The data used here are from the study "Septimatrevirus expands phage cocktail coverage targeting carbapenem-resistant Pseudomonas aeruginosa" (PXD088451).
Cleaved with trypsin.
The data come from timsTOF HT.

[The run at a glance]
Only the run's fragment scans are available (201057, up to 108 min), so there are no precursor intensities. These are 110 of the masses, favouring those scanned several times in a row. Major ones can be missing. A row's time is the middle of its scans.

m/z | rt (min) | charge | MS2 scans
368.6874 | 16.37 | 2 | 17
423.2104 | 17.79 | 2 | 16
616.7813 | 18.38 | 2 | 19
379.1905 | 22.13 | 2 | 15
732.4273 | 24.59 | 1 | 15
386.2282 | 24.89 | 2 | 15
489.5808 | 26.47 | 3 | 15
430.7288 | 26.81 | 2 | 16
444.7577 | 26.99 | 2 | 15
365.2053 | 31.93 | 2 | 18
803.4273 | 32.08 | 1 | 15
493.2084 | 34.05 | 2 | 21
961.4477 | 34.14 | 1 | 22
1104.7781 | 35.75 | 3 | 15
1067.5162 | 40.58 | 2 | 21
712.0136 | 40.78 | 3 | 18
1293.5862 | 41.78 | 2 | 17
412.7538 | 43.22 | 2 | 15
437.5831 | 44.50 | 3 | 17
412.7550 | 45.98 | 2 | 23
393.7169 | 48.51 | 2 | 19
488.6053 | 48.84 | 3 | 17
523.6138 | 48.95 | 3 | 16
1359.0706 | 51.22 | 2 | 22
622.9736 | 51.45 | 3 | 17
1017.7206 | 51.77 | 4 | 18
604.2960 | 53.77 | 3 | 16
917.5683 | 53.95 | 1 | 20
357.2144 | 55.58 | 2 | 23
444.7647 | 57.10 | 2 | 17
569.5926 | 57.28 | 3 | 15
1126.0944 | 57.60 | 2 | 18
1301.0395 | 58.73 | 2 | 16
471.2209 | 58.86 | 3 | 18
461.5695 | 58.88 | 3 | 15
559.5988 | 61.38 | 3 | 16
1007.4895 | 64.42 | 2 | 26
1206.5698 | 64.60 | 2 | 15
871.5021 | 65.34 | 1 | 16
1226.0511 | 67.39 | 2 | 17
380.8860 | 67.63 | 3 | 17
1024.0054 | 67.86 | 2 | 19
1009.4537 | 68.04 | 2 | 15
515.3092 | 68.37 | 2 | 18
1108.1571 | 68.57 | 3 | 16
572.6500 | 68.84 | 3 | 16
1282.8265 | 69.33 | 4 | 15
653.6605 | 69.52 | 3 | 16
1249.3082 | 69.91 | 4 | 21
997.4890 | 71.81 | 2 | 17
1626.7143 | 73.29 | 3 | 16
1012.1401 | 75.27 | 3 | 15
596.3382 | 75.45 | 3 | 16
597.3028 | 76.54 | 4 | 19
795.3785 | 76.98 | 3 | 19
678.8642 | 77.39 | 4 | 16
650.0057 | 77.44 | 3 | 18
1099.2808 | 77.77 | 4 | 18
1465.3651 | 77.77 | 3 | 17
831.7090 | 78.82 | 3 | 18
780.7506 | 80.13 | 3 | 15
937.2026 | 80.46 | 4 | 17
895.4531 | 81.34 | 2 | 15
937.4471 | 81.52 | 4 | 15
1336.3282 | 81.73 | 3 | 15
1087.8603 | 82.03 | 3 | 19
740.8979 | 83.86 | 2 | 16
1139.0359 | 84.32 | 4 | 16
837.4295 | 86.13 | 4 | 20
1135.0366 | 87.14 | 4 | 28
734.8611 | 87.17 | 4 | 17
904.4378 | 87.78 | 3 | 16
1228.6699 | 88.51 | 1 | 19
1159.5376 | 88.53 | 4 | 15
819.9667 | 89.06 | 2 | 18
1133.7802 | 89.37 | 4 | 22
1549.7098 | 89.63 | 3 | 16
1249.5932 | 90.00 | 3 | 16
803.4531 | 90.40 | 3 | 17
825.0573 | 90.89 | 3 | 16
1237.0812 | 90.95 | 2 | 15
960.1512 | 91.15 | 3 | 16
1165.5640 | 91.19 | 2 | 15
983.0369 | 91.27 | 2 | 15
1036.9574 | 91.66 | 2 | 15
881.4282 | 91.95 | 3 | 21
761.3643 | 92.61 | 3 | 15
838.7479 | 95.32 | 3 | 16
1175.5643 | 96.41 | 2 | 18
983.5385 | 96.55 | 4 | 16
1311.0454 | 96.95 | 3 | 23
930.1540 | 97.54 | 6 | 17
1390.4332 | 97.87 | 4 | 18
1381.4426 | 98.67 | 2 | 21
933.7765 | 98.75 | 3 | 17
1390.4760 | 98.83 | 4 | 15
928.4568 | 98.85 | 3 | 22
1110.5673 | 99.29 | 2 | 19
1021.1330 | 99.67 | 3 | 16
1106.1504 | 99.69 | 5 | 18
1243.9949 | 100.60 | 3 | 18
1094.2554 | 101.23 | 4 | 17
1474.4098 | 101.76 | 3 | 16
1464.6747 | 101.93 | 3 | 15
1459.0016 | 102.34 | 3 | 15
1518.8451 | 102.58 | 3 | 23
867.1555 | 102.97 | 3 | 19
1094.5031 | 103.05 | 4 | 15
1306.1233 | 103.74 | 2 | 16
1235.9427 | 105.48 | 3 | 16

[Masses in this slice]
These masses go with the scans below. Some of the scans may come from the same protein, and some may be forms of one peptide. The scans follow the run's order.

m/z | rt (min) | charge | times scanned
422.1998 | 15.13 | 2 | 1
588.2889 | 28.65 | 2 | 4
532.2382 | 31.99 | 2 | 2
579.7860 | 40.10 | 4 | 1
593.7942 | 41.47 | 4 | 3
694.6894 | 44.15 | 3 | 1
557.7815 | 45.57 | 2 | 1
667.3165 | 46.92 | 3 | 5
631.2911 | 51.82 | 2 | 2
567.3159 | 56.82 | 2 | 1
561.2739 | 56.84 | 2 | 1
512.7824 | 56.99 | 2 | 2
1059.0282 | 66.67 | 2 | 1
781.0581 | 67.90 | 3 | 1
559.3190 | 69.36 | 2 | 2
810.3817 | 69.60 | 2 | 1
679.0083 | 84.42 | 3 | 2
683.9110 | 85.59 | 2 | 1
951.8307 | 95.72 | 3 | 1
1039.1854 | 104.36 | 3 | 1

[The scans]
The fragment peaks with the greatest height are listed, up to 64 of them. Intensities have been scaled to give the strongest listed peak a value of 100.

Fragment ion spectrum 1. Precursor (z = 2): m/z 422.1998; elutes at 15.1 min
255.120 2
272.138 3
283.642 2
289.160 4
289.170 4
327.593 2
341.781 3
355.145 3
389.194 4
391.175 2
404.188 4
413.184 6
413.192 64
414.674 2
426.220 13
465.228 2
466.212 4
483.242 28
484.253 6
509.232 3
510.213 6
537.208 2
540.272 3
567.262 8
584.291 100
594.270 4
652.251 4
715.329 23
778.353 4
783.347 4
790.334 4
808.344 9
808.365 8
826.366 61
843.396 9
Proposed peptide: QMTGHNR, 99%
Peaks accounted for: 289.160 -> y2; 426.220 -> y3; 483.242 -> y4; 584.291 -> y5; 715.329 -> y6; 272.138 -> y2-NH3; 465.228 -> y4-H2O; 466.212 -> y4-NH3; 567.262 -> y5-NH3; 283.642 -> y5-H2O^2; 652.251 -> b6-NH3; 413.192 -> prec-H2O^2

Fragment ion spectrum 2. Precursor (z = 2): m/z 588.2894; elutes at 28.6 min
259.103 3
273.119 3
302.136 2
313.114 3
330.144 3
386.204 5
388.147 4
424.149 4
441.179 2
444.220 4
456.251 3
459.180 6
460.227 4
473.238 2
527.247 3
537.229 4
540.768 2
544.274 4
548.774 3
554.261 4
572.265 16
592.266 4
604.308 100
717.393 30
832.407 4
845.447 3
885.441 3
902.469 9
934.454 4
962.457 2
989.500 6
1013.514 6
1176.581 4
Proposed peptide: ADSGQLPSTGSR, 90%
Peaks accounted for: 604.308 -> y6; 717.393 -> y7; 845.447 -> y8; 902.469 -> y9; 989.500 -> y10; 459.180 -> b5; 572.265 -> b6; 885.441 -> y9-NH3; 313.114 -> b4-H2O; 441.179 -> b5-H2O; 554.261 -> b6-H2O; 544.274 -> a6; 273.119 -> SGQ internal; 386.204 -> SGQL internal; 388.147 -> DSGQ internal

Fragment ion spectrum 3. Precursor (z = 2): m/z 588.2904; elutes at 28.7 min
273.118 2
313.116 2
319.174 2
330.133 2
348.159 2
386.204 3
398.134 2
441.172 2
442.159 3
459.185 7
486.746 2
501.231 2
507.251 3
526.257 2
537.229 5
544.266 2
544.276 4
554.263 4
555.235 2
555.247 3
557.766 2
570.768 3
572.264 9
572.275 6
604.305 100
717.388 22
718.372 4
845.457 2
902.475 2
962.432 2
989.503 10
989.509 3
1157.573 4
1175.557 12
The same precursor as scan 2 and at about the same time. The peaks in common include scan 2's b5, b6, y6, y7, y8, y9 and y10.
Proposed peptide: ADSGQLPSTGSR, 99%
Peaks accounted for: 319.174 -> y3; 507.251 -> y5; 604.305 -> y6; 717.388 -> y7; 845.457 -> y8; 902.475 -> y9; 989.503 -> y10; 459.185 -> b5; 572.264 -> b6; 486.746 -> y10-NH3^2; 313.116 -> b4-H2O; 441.172 -> b5-H2O; 442.159 -> b5-NH3; 554.263 -> b6-H2O; 555.235 -> b6-NH3; 544.276 -> a6; 273.118 -> SGQ internal; 386.204 -> SGQL internal

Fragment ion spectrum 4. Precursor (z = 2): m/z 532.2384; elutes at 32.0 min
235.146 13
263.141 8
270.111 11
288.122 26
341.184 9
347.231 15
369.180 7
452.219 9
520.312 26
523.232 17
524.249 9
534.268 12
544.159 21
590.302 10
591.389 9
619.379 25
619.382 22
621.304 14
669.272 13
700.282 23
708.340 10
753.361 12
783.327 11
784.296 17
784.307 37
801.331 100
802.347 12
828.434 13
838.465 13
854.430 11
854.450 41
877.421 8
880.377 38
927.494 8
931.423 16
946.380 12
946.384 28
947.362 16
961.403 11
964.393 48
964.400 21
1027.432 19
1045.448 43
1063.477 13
Proposed peptide: unknown

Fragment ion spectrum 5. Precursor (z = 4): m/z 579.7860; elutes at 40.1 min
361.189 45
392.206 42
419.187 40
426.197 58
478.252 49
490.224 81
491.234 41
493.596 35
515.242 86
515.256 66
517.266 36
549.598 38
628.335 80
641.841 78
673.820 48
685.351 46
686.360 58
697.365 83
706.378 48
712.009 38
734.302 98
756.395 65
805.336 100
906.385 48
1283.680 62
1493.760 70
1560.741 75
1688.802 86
Proposed peptide: KADEALGAAQKAQQTADEAN[Deamidated]ER, 90%
Peaks accounted for: 419.187 -> y3; 490.224 -> y4; 734.302 -> y6; 805.336 -> y7; 906.385 -> y8; 1560.741 -> y14; 1688.802 -> y16; 515.242 -> b5; 628.335 -> b6; 685.351 -> b7; 756.395 -> b8; 478.252 -> b10^2; 641.841 -> b13^2; 426.197 -> b4-H2O; 697.365 -> b14-NH3^2; 1493.760 -> b15-H2O

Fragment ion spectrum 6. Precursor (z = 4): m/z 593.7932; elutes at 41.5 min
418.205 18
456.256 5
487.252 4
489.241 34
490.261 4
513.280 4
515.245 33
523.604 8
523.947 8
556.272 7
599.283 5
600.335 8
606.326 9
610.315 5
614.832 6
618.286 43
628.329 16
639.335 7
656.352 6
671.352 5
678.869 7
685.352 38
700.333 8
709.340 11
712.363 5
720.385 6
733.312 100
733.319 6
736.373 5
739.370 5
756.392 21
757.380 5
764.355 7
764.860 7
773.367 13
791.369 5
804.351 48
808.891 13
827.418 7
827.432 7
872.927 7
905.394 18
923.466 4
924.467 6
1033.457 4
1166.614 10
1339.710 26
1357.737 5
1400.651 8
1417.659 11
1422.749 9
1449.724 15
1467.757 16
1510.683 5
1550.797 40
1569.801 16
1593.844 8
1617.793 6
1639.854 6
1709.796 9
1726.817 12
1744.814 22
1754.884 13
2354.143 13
Against scan 5, the neutral mass is about 56.03 Da heavier. Recurring here: scan 5's b5, b6, b7 and b8. Shifted by that mass: that scan's y16 to 1744.814.
Proposed peptide: KADEALGAAQK[Carbamidomethyl]AQQTADEANER, 75%; or something else, 25%
Peaks accounted for: 418.205 -> y3; 489.241 -> y4; 618.286 -> y5; 733.312 -> y6; 804.351 -> y7; 905.394 -> y8; 1033.457 -> y9; 1417.659 -> y12; 709.340 -> y12^2; 773.367 -> y13^2; 808.891 -> y14^2; 1744.814 -> y16; 872.927 -> y16^2; 515.245 -> b5; 628.329 -> b6; 685.352 -> b7; 756.392 -> b8; 827.432 -> b9; 606.326 -> b12^2; 1339.710 -> b13; 1467.757 -> b14; 523.604 -> b15^3; 1639.854 -> b16; 1754.884 -> b17; 1400.651 -> y12-NH3; 700.333 -> y12-H2O^2; 764.355 -> y13-H2O^2; 764.860 -> y13-NH3^2; 1726.817 -> y16-H2O; 610.315 -> b6-H2O; 739.370 -> b8-NH3; 1449.724 -> b14-H2O; 1550.797 -> b15-H2O; 487.252 -> a5; 600.335 -> a6; 456.256 -> AAQK[Carbamidomethyl] internal; 513.280 -> QK[Carbamidomethyl]AQ internal

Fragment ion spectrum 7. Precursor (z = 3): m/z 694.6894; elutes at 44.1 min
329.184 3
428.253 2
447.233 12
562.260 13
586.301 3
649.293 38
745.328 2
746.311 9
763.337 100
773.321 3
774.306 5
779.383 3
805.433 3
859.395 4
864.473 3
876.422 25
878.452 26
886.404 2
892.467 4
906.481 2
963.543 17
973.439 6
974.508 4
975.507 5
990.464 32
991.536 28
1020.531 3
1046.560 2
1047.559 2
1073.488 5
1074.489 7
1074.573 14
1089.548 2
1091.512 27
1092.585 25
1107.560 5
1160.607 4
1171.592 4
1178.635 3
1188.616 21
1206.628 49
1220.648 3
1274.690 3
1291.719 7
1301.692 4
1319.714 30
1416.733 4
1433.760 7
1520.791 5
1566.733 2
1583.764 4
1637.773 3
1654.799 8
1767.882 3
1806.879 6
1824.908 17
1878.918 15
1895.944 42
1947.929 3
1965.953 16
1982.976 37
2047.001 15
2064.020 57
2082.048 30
Proposed peptide: ELFGDQAGKQLAEEIFAGR via the M+3 peak, 15%; or AKDMALLC[Carbamidomethyl]ANC[Carbamidomethyl]HRLLHR via the M+3 peak, 10%; or something else, 75%
Peaks accounted for, assuming the first: 892.467 -> y8; 975.507 -> y18^2; 447.233 -> b4; 562.260 -> b5; 1301.692 -> y12-NH3

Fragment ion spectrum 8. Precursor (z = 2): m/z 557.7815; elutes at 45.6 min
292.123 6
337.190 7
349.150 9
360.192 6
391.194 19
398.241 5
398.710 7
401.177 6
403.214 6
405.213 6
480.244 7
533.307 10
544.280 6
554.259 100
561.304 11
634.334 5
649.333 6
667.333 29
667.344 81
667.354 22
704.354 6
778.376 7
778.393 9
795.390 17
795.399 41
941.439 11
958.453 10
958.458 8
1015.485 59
Proposed peptide: VGYQLYESR, 99%
Peaks accounted for: 391.194 -> y3; 554.259 -> y4; 667.344 -> y5; 795.399 -> y6; 958.458 -> y7; 1015.485 -> y8; 561.304 -> b5; 649.333 -> y5-H2O; 778.376 -> y6-NH3; 941.439 -> y7-NH3; 544.280 -> b5-NH3; 533.307 -> a5; 349.150 -> GYQ internal; 405.213 -> YQL internal

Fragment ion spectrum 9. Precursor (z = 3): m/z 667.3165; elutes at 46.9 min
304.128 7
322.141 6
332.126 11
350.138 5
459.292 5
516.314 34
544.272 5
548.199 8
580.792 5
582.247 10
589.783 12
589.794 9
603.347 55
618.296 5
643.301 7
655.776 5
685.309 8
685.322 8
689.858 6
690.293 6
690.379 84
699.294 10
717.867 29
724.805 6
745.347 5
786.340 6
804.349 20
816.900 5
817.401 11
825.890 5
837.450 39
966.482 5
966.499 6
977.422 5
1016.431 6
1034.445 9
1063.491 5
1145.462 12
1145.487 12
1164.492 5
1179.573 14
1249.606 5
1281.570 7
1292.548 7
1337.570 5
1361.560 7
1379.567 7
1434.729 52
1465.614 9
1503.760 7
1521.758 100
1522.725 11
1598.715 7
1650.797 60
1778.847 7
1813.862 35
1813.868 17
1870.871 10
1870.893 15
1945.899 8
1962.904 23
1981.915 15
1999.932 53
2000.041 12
Proposed peptide: EGYESGKAPDEFSSGGAALK, 99%
Peaks accounted for: 459.292 -> y5; 516.314 -> y6; 603.347 -> y7; 690.379 -> y8; 837.450 -> y9; 966.482 -> y10; 589.783 -> y12^2; 1249.606 -> y13; 1434.729 -> y15; 717.867 -> y15^2; 1521.758 -> y16; 1650.797 -> y17; 1813.862 -> y18; 1870.871 -> y19; 350.138 -> b3; 1034.445 -> b10; 582.247 -> b11^2; 655.776 -> b12^2; 699.294 -> b13^2; 1503.760 -> y16-H2O; 816.900 -> y17-H2O^2; 817.401 -> y17-NH3^2; 332.126 -> b3-H2O; 548.199 -> b5-H2O; 804.349 -> b8-H2O; 1016.431 -> b10-H2O; 1145.487 -> b11-H2O; 1292.548 -> b12-H2O; 1379.567 -> b13-H2O; 690.293 -> b13-H2O^2; 322.141 -> a3; 1999.932 -> prec

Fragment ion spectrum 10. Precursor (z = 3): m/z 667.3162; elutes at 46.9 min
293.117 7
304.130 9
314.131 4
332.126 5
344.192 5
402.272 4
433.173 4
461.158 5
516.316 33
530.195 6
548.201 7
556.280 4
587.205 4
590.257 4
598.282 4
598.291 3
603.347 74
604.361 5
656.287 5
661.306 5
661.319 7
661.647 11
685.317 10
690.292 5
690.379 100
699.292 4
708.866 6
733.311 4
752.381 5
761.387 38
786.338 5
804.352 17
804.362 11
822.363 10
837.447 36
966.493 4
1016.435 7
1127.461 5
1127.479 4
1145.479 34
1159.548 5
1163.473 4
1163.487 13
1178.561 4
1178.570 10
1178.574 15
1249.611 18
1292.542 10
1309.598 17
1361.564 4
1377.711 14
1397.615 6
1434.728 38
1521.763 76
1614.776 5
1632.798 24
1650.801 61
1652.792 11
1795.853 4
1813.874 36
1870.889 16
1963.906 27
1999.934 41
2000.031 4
The same precursor as scan 9 and at about the same time. The peaks in common include that scan's y9, y10, y13, y15, y16, y17, y18 and y19.
Proposed peptide: EGYESGKAPDEFSSGGAALK, 99%
Peaks accounted for: 402.272 -> y4; 516.316 -> y6; 603.347 -> y7; 690.379 -> y8; 837.447 -> y9; 966.493 -> y10; 1178.570 -> y12; 1249.611 -> y13; 1377.711 -> y14; 1434.728 -> y15; 1521.763 -> y16; 761.387 -> y16^2; 1650.801 -> y17; 1813.874 -> y18; 1870.889 -> y19; 822.363 -> b8; 1163.487 -> b11; 699.292 -> b13^2; 708.866 -> y15-H2O^2; 752.381 -> y16-H2O^2; 1632.798 -> y17-H2O; 1795.853 -> y18-H2O; 332.126 -> b3-H2O; 548.201 -> b5-H2O; 733.311 -> b7-H2O; 804.352 -> b8-H2O; 1016.435 -> b10-H2O; 1145.479 -> b11-H2O; 1292.542 -> b12-H2O; 690.292 -> b13-H2O^2; 661.306 -> prec-H2O^3; 661.647 -> prec-NH3^3; 1999.934 -> prec; 293.117 -> YE internal; 344.192 -> SGKA internal

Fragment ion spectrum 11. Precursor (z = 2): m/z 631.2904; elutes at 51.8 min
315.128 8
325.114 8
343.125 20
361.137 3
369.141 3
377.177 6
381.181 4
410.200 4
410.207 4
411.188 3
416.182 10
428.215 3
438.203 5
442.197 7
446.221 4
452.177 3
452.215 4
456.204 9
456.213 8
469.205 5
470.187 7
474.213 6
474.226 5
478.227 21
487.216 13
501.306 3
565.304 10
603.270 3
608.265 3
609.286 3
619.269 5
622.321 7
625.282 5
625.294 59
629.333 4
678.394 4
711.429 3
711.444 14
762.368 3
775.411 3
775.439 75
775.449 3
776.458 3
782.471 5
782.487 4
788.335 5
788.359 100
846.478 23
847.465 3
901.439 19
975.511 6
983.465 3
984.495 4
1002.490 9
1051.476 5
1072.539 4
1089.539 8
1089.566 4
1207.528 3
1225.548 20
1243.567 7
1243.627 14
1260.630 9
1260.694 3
Proposed peptide: DGSTLYFTSDR, 99%
Peaks accounted for: 377.177 -> y3; 478.227 -> y4; 625.294 -> y5; 788.359 -> y6; 901.439 -> y7; 1002.490 -> y8; 1089.539 -> y9; 361.137 -> b4; 474.213 -> b5; 608.265 -> y5-NH3; 984.495 -> y8-H2O; 343.125 -> b4-H2O; 456.213 -> b5-H2O; 619.269 -> b6-H2O
Further peaks fit a co-eluting peptide: TANEAPLLAM[Oxidation]SK (2+, m/z 631.33): 381.181 -> y3; 452.215 -> y4; 487.216 -> b5; 565.304 -> y5; 775.439 -> y7; 846.478 -> y8; 1089.566 -> y10

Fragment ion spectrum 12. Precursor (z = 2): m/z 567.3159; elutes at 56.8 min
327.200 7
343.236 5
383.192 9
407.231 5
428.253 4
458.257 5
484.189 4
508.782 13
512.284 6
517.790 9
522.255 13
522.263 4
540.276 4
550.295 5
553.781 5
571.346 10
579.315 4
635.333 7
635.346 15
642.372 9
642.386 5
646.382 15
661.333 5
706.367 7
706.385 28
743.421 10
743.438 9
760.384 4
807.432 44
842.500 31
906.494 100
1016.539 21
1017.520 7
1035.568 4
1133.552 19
Proposed peptide: VQVTALDM[Oxidation]LK, 99%
Peaks accounted for: 407.231 -> y3; 522.263 -> y4; 635.346 -> y5; 706.385 -> y6; 807.432 -> y7; 906.494 -> y8; 428.253 -> b4; 343.236 -> y3-CH4SO; 571.346 -> y5-CH4SO; 642.386 -> y6-CH4SO; 743.438 -> y7-CH4SO; 842.500 -> y8-CH4SO; 508.782 -> y9-H2O^2

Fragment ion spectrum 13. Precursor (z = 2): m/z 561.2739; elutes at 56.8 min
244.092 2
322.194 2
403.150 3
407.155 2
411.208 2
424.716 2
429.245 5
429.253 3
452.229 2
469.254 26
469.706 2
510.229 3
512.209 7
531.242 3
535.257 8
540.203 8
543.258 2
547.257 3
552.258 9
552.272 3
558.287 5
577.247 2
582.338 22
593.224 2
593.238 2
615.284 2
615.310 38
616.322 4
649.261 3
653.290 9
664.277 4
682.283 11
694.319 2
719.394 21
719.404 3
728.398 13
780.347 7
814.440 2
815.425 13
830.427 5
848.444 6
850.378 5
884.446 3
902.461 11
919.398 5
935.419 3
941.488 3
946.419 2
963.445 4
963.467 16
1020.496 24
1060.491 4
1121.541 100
Proposed peptide: TGDEHLFFR, 99%
Peaks accounted for: 469.254 -> y3; 582.338 -> y4; 719.394 -> y5; 848.444 -> y6; 424.716 -> y6^2; 963.467 -> y7; 1020.496 -> y8; 403.150 -> b4; 540.203 -> b5; 653.290 -> b6; 452.229 -> y3-NH3; 830.427 -> y6-H2O; 512.209 -> a5; 552.272 -> prec-H2O^2; 1121.541 -> prec

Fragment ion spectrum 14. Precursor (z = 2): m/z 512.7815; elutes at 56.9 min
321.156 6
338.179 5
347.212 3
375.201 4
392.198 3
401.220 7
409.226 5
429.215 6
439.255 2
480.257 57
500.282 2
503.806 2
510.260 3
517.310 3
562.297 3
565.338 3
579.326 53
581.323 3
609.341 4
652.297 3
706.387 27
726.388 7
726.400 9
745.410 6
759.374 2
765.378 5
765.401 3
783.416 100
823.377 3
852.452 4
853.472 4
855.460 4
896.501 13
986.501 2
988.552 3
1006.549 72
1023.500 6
Proposed peptide: QLGFVAAYR, 99%
Peaks accounted for: 338.179 -> y2; 480.257 -> y4; 579.326 -> y5; 726.388 -> y6; 783.416 -> y7; 896.501 -> y8; 321.156 -> y2-NH3; 392.198 -> y3-NH3; 562.297 -> y5-NH3; 429.215 -> b4-NH3; 375.201 -> GFVA internal

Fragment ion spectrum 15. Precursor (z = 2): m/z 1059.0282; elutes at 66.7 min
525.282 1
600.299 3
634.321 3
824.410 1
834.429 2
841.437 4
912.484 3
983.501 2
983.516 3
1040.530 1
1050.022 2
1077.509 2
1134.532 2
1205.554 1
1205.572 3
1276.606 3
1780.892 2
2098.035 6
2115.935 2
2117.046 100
Proposed peptide: AGQTLEQLAAGGEGSLSDSVAR, 90%
Peaks accounted for: 634.321 -> y6; 834.429 -> y8; 1077.509 -> y11; 1134.532 -> y12; 1205.572 -> y13; 1276.606 -> y14; 600.299 -> b6; 841.437 -> b8; 912.484 -> b9; 983.516 -> b10; 1040.530 -> b11; 824.410 -> b8-NH3; 1050.022 -> prec-H2O^2; 2117.046 -> prec

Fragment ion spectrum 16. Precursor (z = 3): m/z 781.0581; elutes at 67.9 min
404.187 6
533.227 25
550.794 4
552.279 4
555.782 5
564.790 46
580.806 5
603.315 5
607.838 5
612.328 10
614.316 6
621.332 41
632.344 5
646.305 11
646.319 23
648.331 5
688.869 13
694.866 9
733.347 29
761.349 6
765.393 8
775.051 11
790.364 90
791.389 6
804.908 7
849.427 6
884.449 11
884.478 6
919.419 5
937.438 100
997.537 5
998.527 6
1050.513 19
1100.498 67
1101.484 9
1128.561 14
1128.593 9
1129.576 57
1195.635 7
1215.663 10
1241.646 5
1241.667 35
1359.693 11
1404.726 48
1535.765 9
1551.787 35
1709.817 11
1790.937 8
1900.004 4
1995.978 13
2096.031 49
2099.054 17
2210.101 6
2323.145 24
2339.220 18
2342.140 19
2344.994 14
Proposed peptide: MITSAKPVGDQLYFGSLENDR, 99%
Peaks accounted for: 404.187 -> y3; 533.227 -> y4; 646.319 -> y5; 733.347 -> y6; 790.364 -> y7; 937.438 -> y8; 1100.498 -> y9; 1709.817 -> y15; 1995.978 -> y18; 2210.101 -> y20; 632.344 -> b6; 1128.561 -> b11; 564.790 -> b11^2; 1241.646 -> b12; 621.332 -> b12^2; 1404.726 -> b13; 1551.787 -> b14; 804.908 -> b15^2; 919.419 -> y8-H2O; 555.782 -> b11-H2O^2; 612.328 -> b12-H2O^2; 1790.937 -> b17-H2O; 775.051 -> prec-H2O^3; 552.279 -> QLYF internal

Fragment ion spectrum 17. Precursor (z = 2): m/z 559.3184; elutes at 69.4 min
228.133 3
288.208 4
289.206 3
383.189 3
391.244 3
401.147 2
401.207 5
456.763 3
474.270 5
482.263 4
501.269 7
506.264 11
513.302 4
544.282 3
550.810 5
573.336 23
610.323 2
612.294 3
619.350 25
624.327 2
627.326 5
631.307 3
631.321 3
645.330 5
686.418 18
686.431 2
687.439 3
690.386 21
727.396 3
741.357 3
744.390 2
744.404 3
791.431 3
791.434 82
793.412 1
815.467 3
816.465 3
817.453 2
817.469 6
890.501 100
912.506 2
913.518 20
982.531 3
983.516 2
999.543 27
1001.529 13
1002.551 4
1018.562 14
Compared with scan 12, the neutral mass is about 16.00 Da lighter. Moved by the same mass: that scan's y4 to 506.264, y5 to 619.350, y6 to 690.386, y7 to 791.434, y8 to 890.501.
Proposed peptide: VQVTALDMLK, 99%
Peaks accounted for: 506.264 -> y4; 619.350 -> y5; 690.386 -> y6; 791.434 -> y7; 890.501 -> y8; 1018.562 -> y9; 228.133 -> b2; 727.396 -> b7; 1001.529 -> y9-NH3; 501.269 -> y9-NH3^2; 482.263 -> b5-NH3; 550.810 -> prec-NH3^2; 401.207 -> TALD internal

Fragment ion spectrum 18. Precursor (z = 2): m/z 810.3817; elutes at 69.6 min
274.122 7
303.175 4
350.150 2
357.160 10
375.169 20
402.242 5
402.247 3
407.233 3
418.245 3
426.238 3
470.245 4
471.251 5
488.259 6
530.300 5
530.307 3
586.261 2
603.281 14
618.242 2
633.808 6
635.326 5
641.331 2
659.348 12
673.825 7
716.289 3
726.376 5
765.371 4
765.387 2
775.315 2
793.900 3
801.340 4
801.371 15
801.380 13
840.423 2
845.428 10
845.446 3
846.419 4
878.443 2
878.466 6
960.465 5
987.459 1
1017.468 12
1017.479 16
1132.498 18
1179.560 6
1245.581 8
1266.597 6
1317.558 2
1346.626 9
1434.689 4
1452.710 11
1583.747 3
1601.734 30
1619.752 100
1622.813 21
Proposed peptide: C[Carbamidomethyl]LTLDGDWEQVAGR, 99%
Peaks accounted for: 303.175 -> y3; 402.247 -> y4; 530.307 -> y5; 659.348 -> y6; 845.428 -> y7; 960.465 -> y8; 1017.479 -> y9; 1132.498 -> y10; 1245.581 -> y11; 1346.626 -> y12; 673.825 -> y12^2; 274.122 -> b2; 375.169 -> b3; 488.259 -> b4; 603.281 -> b5; 775.315 -> b7; 1317.558 -> b11; 641.331 -> y6-H2O; 357.160 -> b3-H2O; 470.245 -> b4-H2O; 801.371 -> prec-H2O^2; 1619.752 -> prec

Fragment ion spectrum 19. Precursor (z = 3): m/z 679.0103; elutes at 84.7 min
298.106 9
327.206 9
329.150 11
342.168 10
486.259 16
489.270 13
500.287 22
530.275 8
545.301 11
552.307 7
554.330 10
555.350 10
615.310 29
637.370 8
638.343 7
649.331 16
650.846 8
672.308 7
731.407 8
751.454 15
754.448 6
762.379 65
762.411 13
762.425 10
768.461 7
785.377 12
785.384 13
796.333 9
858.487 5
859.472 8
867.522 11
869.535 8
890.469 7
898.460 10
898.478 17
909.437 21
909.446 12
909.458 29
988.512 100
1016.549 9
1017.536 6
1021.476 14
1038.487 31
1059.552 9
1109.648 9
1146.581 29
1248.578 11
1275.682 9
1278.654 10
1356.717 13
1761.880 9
Proposed peptide: AIAAQDASGLVEFFDQQPK, 90%
Peaks accounted for: 500.287 -> y4; 615.310 -> y5; 762.379 -> y6; 909.446 -> y7; 1038.487 -> y8; 327.206 -> b4; 785.377 -> b9; 898.460 -> b10; 1021.476 -> y8-NH3; 489.270 -> LVEF internal
Further peaks fit a co-eluting peptide: IVSAPELSGVQMK (2+, m/z 679.87): 649.331 -> y6; 988.512 -> y9; 1059.552 -> y10; 1146.581 -> y11

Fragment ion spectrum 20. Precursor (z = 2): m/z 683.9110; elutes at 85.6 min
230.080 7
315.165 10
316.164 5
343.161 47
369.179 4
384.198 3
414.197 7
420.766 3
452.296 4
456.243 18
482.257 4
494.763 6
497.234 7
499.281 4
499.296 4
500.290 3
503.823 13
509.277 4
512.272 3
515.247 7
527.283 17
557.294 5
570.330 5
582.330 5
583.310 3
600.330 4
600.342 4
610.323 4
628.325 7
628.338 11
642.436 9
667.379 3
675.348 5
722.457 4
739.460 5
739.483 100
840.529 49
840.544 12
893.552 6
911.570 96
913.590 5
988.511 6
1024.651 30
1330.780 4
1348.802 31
Proposed peptide: DGGLIATPGALLLR, 90%
Peaks accounted for: 642.436 -> y6; 739.483 -> y7; 840.529 -> y8; 420.766 -> y8^2; 911.570 -> y9; 1024.651 -> y10; 230.080 -> b3; 343.161 -> b4; 456.243 -> b5; 527.283 -> b6; 628.325 -> b7; 722.457 -> y7-NH3; 893.552 -> y9-H2O; 503.823 -> y10-H2O^2; 509.277 -> b6-H2O; 610.323 -> b7-H2O; 315.165 -> a4

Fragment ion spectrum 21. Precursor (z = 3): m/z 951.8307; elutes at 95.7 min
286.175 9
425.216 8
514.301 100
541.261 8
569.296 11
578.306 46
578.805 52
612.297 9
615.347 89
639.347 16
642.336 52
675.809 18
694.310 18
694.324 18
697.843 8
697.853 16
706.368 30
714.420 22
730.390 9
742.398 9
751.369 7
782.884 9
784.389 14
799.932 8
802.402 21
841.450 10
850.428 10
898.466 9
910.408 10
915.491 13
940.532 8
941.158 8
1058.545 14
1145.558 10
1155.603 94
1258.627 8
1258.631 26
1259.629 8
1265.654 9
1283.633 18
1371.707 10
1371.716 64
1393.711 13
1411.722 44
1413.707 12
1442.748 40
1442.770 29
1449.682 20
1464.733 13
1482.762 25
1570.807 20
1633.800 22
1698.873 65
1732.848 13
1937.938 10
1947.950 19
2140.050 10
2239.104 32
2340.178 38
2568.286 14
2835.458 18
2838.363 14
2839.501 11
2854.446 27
Proposed peptide: LATPQQYLDDLLAQQPSEQVTPELR, 99%
Peaks accounted for: 514.301 -> y4; 615.347 -> y5; 714.420 -> y6; 1058.545 -> y9; 1155.603 -> y10; 578.306 -> y10^2; 642.336 -> y11^2; 1411.722 -> y12; 706.368 -> y12^2; 1482.762 -> y13; 2568.286 -> y22; 286.175 -> b3; 639.347 -> b6; 802.402 -> b7; 915.491 -> b8; 1145.558 -> b10; 1258.631 -> b11; 1371.716 -> b12; 1442.748 -> b13; 1570.807 -> b14; 1698.873 -> b15; 2140.050 -> b19; 2239.104 -> b20; 2340.178 -> b21; 569.296 -> y10-H2O^2; 1265.654 -> y11-H2O; 1393.711 -> y12-H2O; 697.853 -> y12-NH3^2; 1464.733 -> y13-H2O; 784.389 -> b7-H2O; 898.466 -> b8-NH3; 541.261 -> PSEQV internal; 578.805 -> y10^2 iso1; 1259.629 -> b11 iso1
Further peaks fit a co-eluting peptide: FTFAQGVDANNNAVIAVNTTNPDGSYR (3+, m/z 952.79): 425.216 -> y3; 1449.682 -> b14; 1633.800 -> b16; 1947.950 -> b19

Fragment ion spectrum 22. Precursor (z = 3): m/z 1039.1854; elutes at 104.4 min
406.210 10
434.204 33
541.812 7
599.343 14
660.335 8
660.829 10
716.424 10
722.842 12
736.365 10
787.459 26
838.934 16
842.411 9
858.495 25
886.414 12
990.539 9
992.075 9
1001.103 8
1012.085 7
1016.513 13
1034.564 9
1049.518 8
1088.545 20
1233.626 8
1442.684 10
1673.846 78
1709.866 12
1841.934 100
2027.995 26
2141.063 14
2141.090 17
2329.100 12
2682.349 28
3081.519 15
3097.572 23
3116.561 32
Proposed peptide: YNGVPAMEILGEPAPGLSSGDAMAAVEEIVK, 90%
Peaks accounted for: 716.424 -> y6; 787.459 -> y7; 858.495 -> y8; 660.335 -> y13^2; 1673.846 -> y17; 1841.934 -> y19; 2027.995 -> y21; 2141.090 -> y22; 2682.349 -> y27; 434.204 -> b4; 1088.545 -> b10; 1442.684 -> b14; 1709.866 -> b17; 2329.100 -> b24; 599.343 -> y5-H2O; 406.210 -> a4

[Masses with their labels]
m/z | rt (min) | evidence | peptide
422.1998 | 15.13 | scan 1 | QMTGHNR
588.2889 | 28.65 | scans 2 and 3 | ADSGQLPSTGSR
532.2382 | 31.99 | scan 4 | unlabelled
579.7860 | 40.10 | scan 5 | KADEALGAAQKAQQTADEAN[Deamidated]ER
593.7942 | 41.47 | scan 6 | KADEALGAAQK[Carbamidomethyl]AQQTADEANER (uncertain)
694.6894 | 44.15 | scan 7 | ELFGDQAGKQLAEEIFAGR via the M+3 peak (only a guess)
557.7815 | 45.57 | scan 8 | VGYQLYESR
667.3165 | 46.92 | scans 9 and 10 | EGYESGKAPDEFSSGGAALK
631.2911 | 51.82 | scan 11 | DGSTLYFTSDR
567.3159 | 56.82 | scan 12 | VQVTALDM[Oxidation]LK
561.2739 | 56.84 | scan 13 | TGDEHLFFR
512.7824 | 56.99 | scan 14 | QLGFVAAYR
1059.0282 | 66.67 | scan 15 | AGQTLEQLAAGGEGSLSDSVAR
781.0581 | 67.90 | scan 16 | MITSAKPVGDQLYFGSLENDR
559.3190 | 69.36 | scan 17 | VQVTALDMLK
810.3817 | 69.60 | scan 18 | C[Carbamidomethyl]LTLDGDWEQVAGR
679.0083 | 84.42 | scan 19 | AIAAQDASGLVEFFDQQPK
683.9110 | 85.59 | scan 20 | DGGLIATPGALLLR
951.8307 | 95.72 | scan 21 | LATPQQYLDDLLAQQPSEQVTPELR
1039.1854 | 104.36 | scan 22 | YNGVPAMEILGEPAPGLSSGDAMAAVEEIVK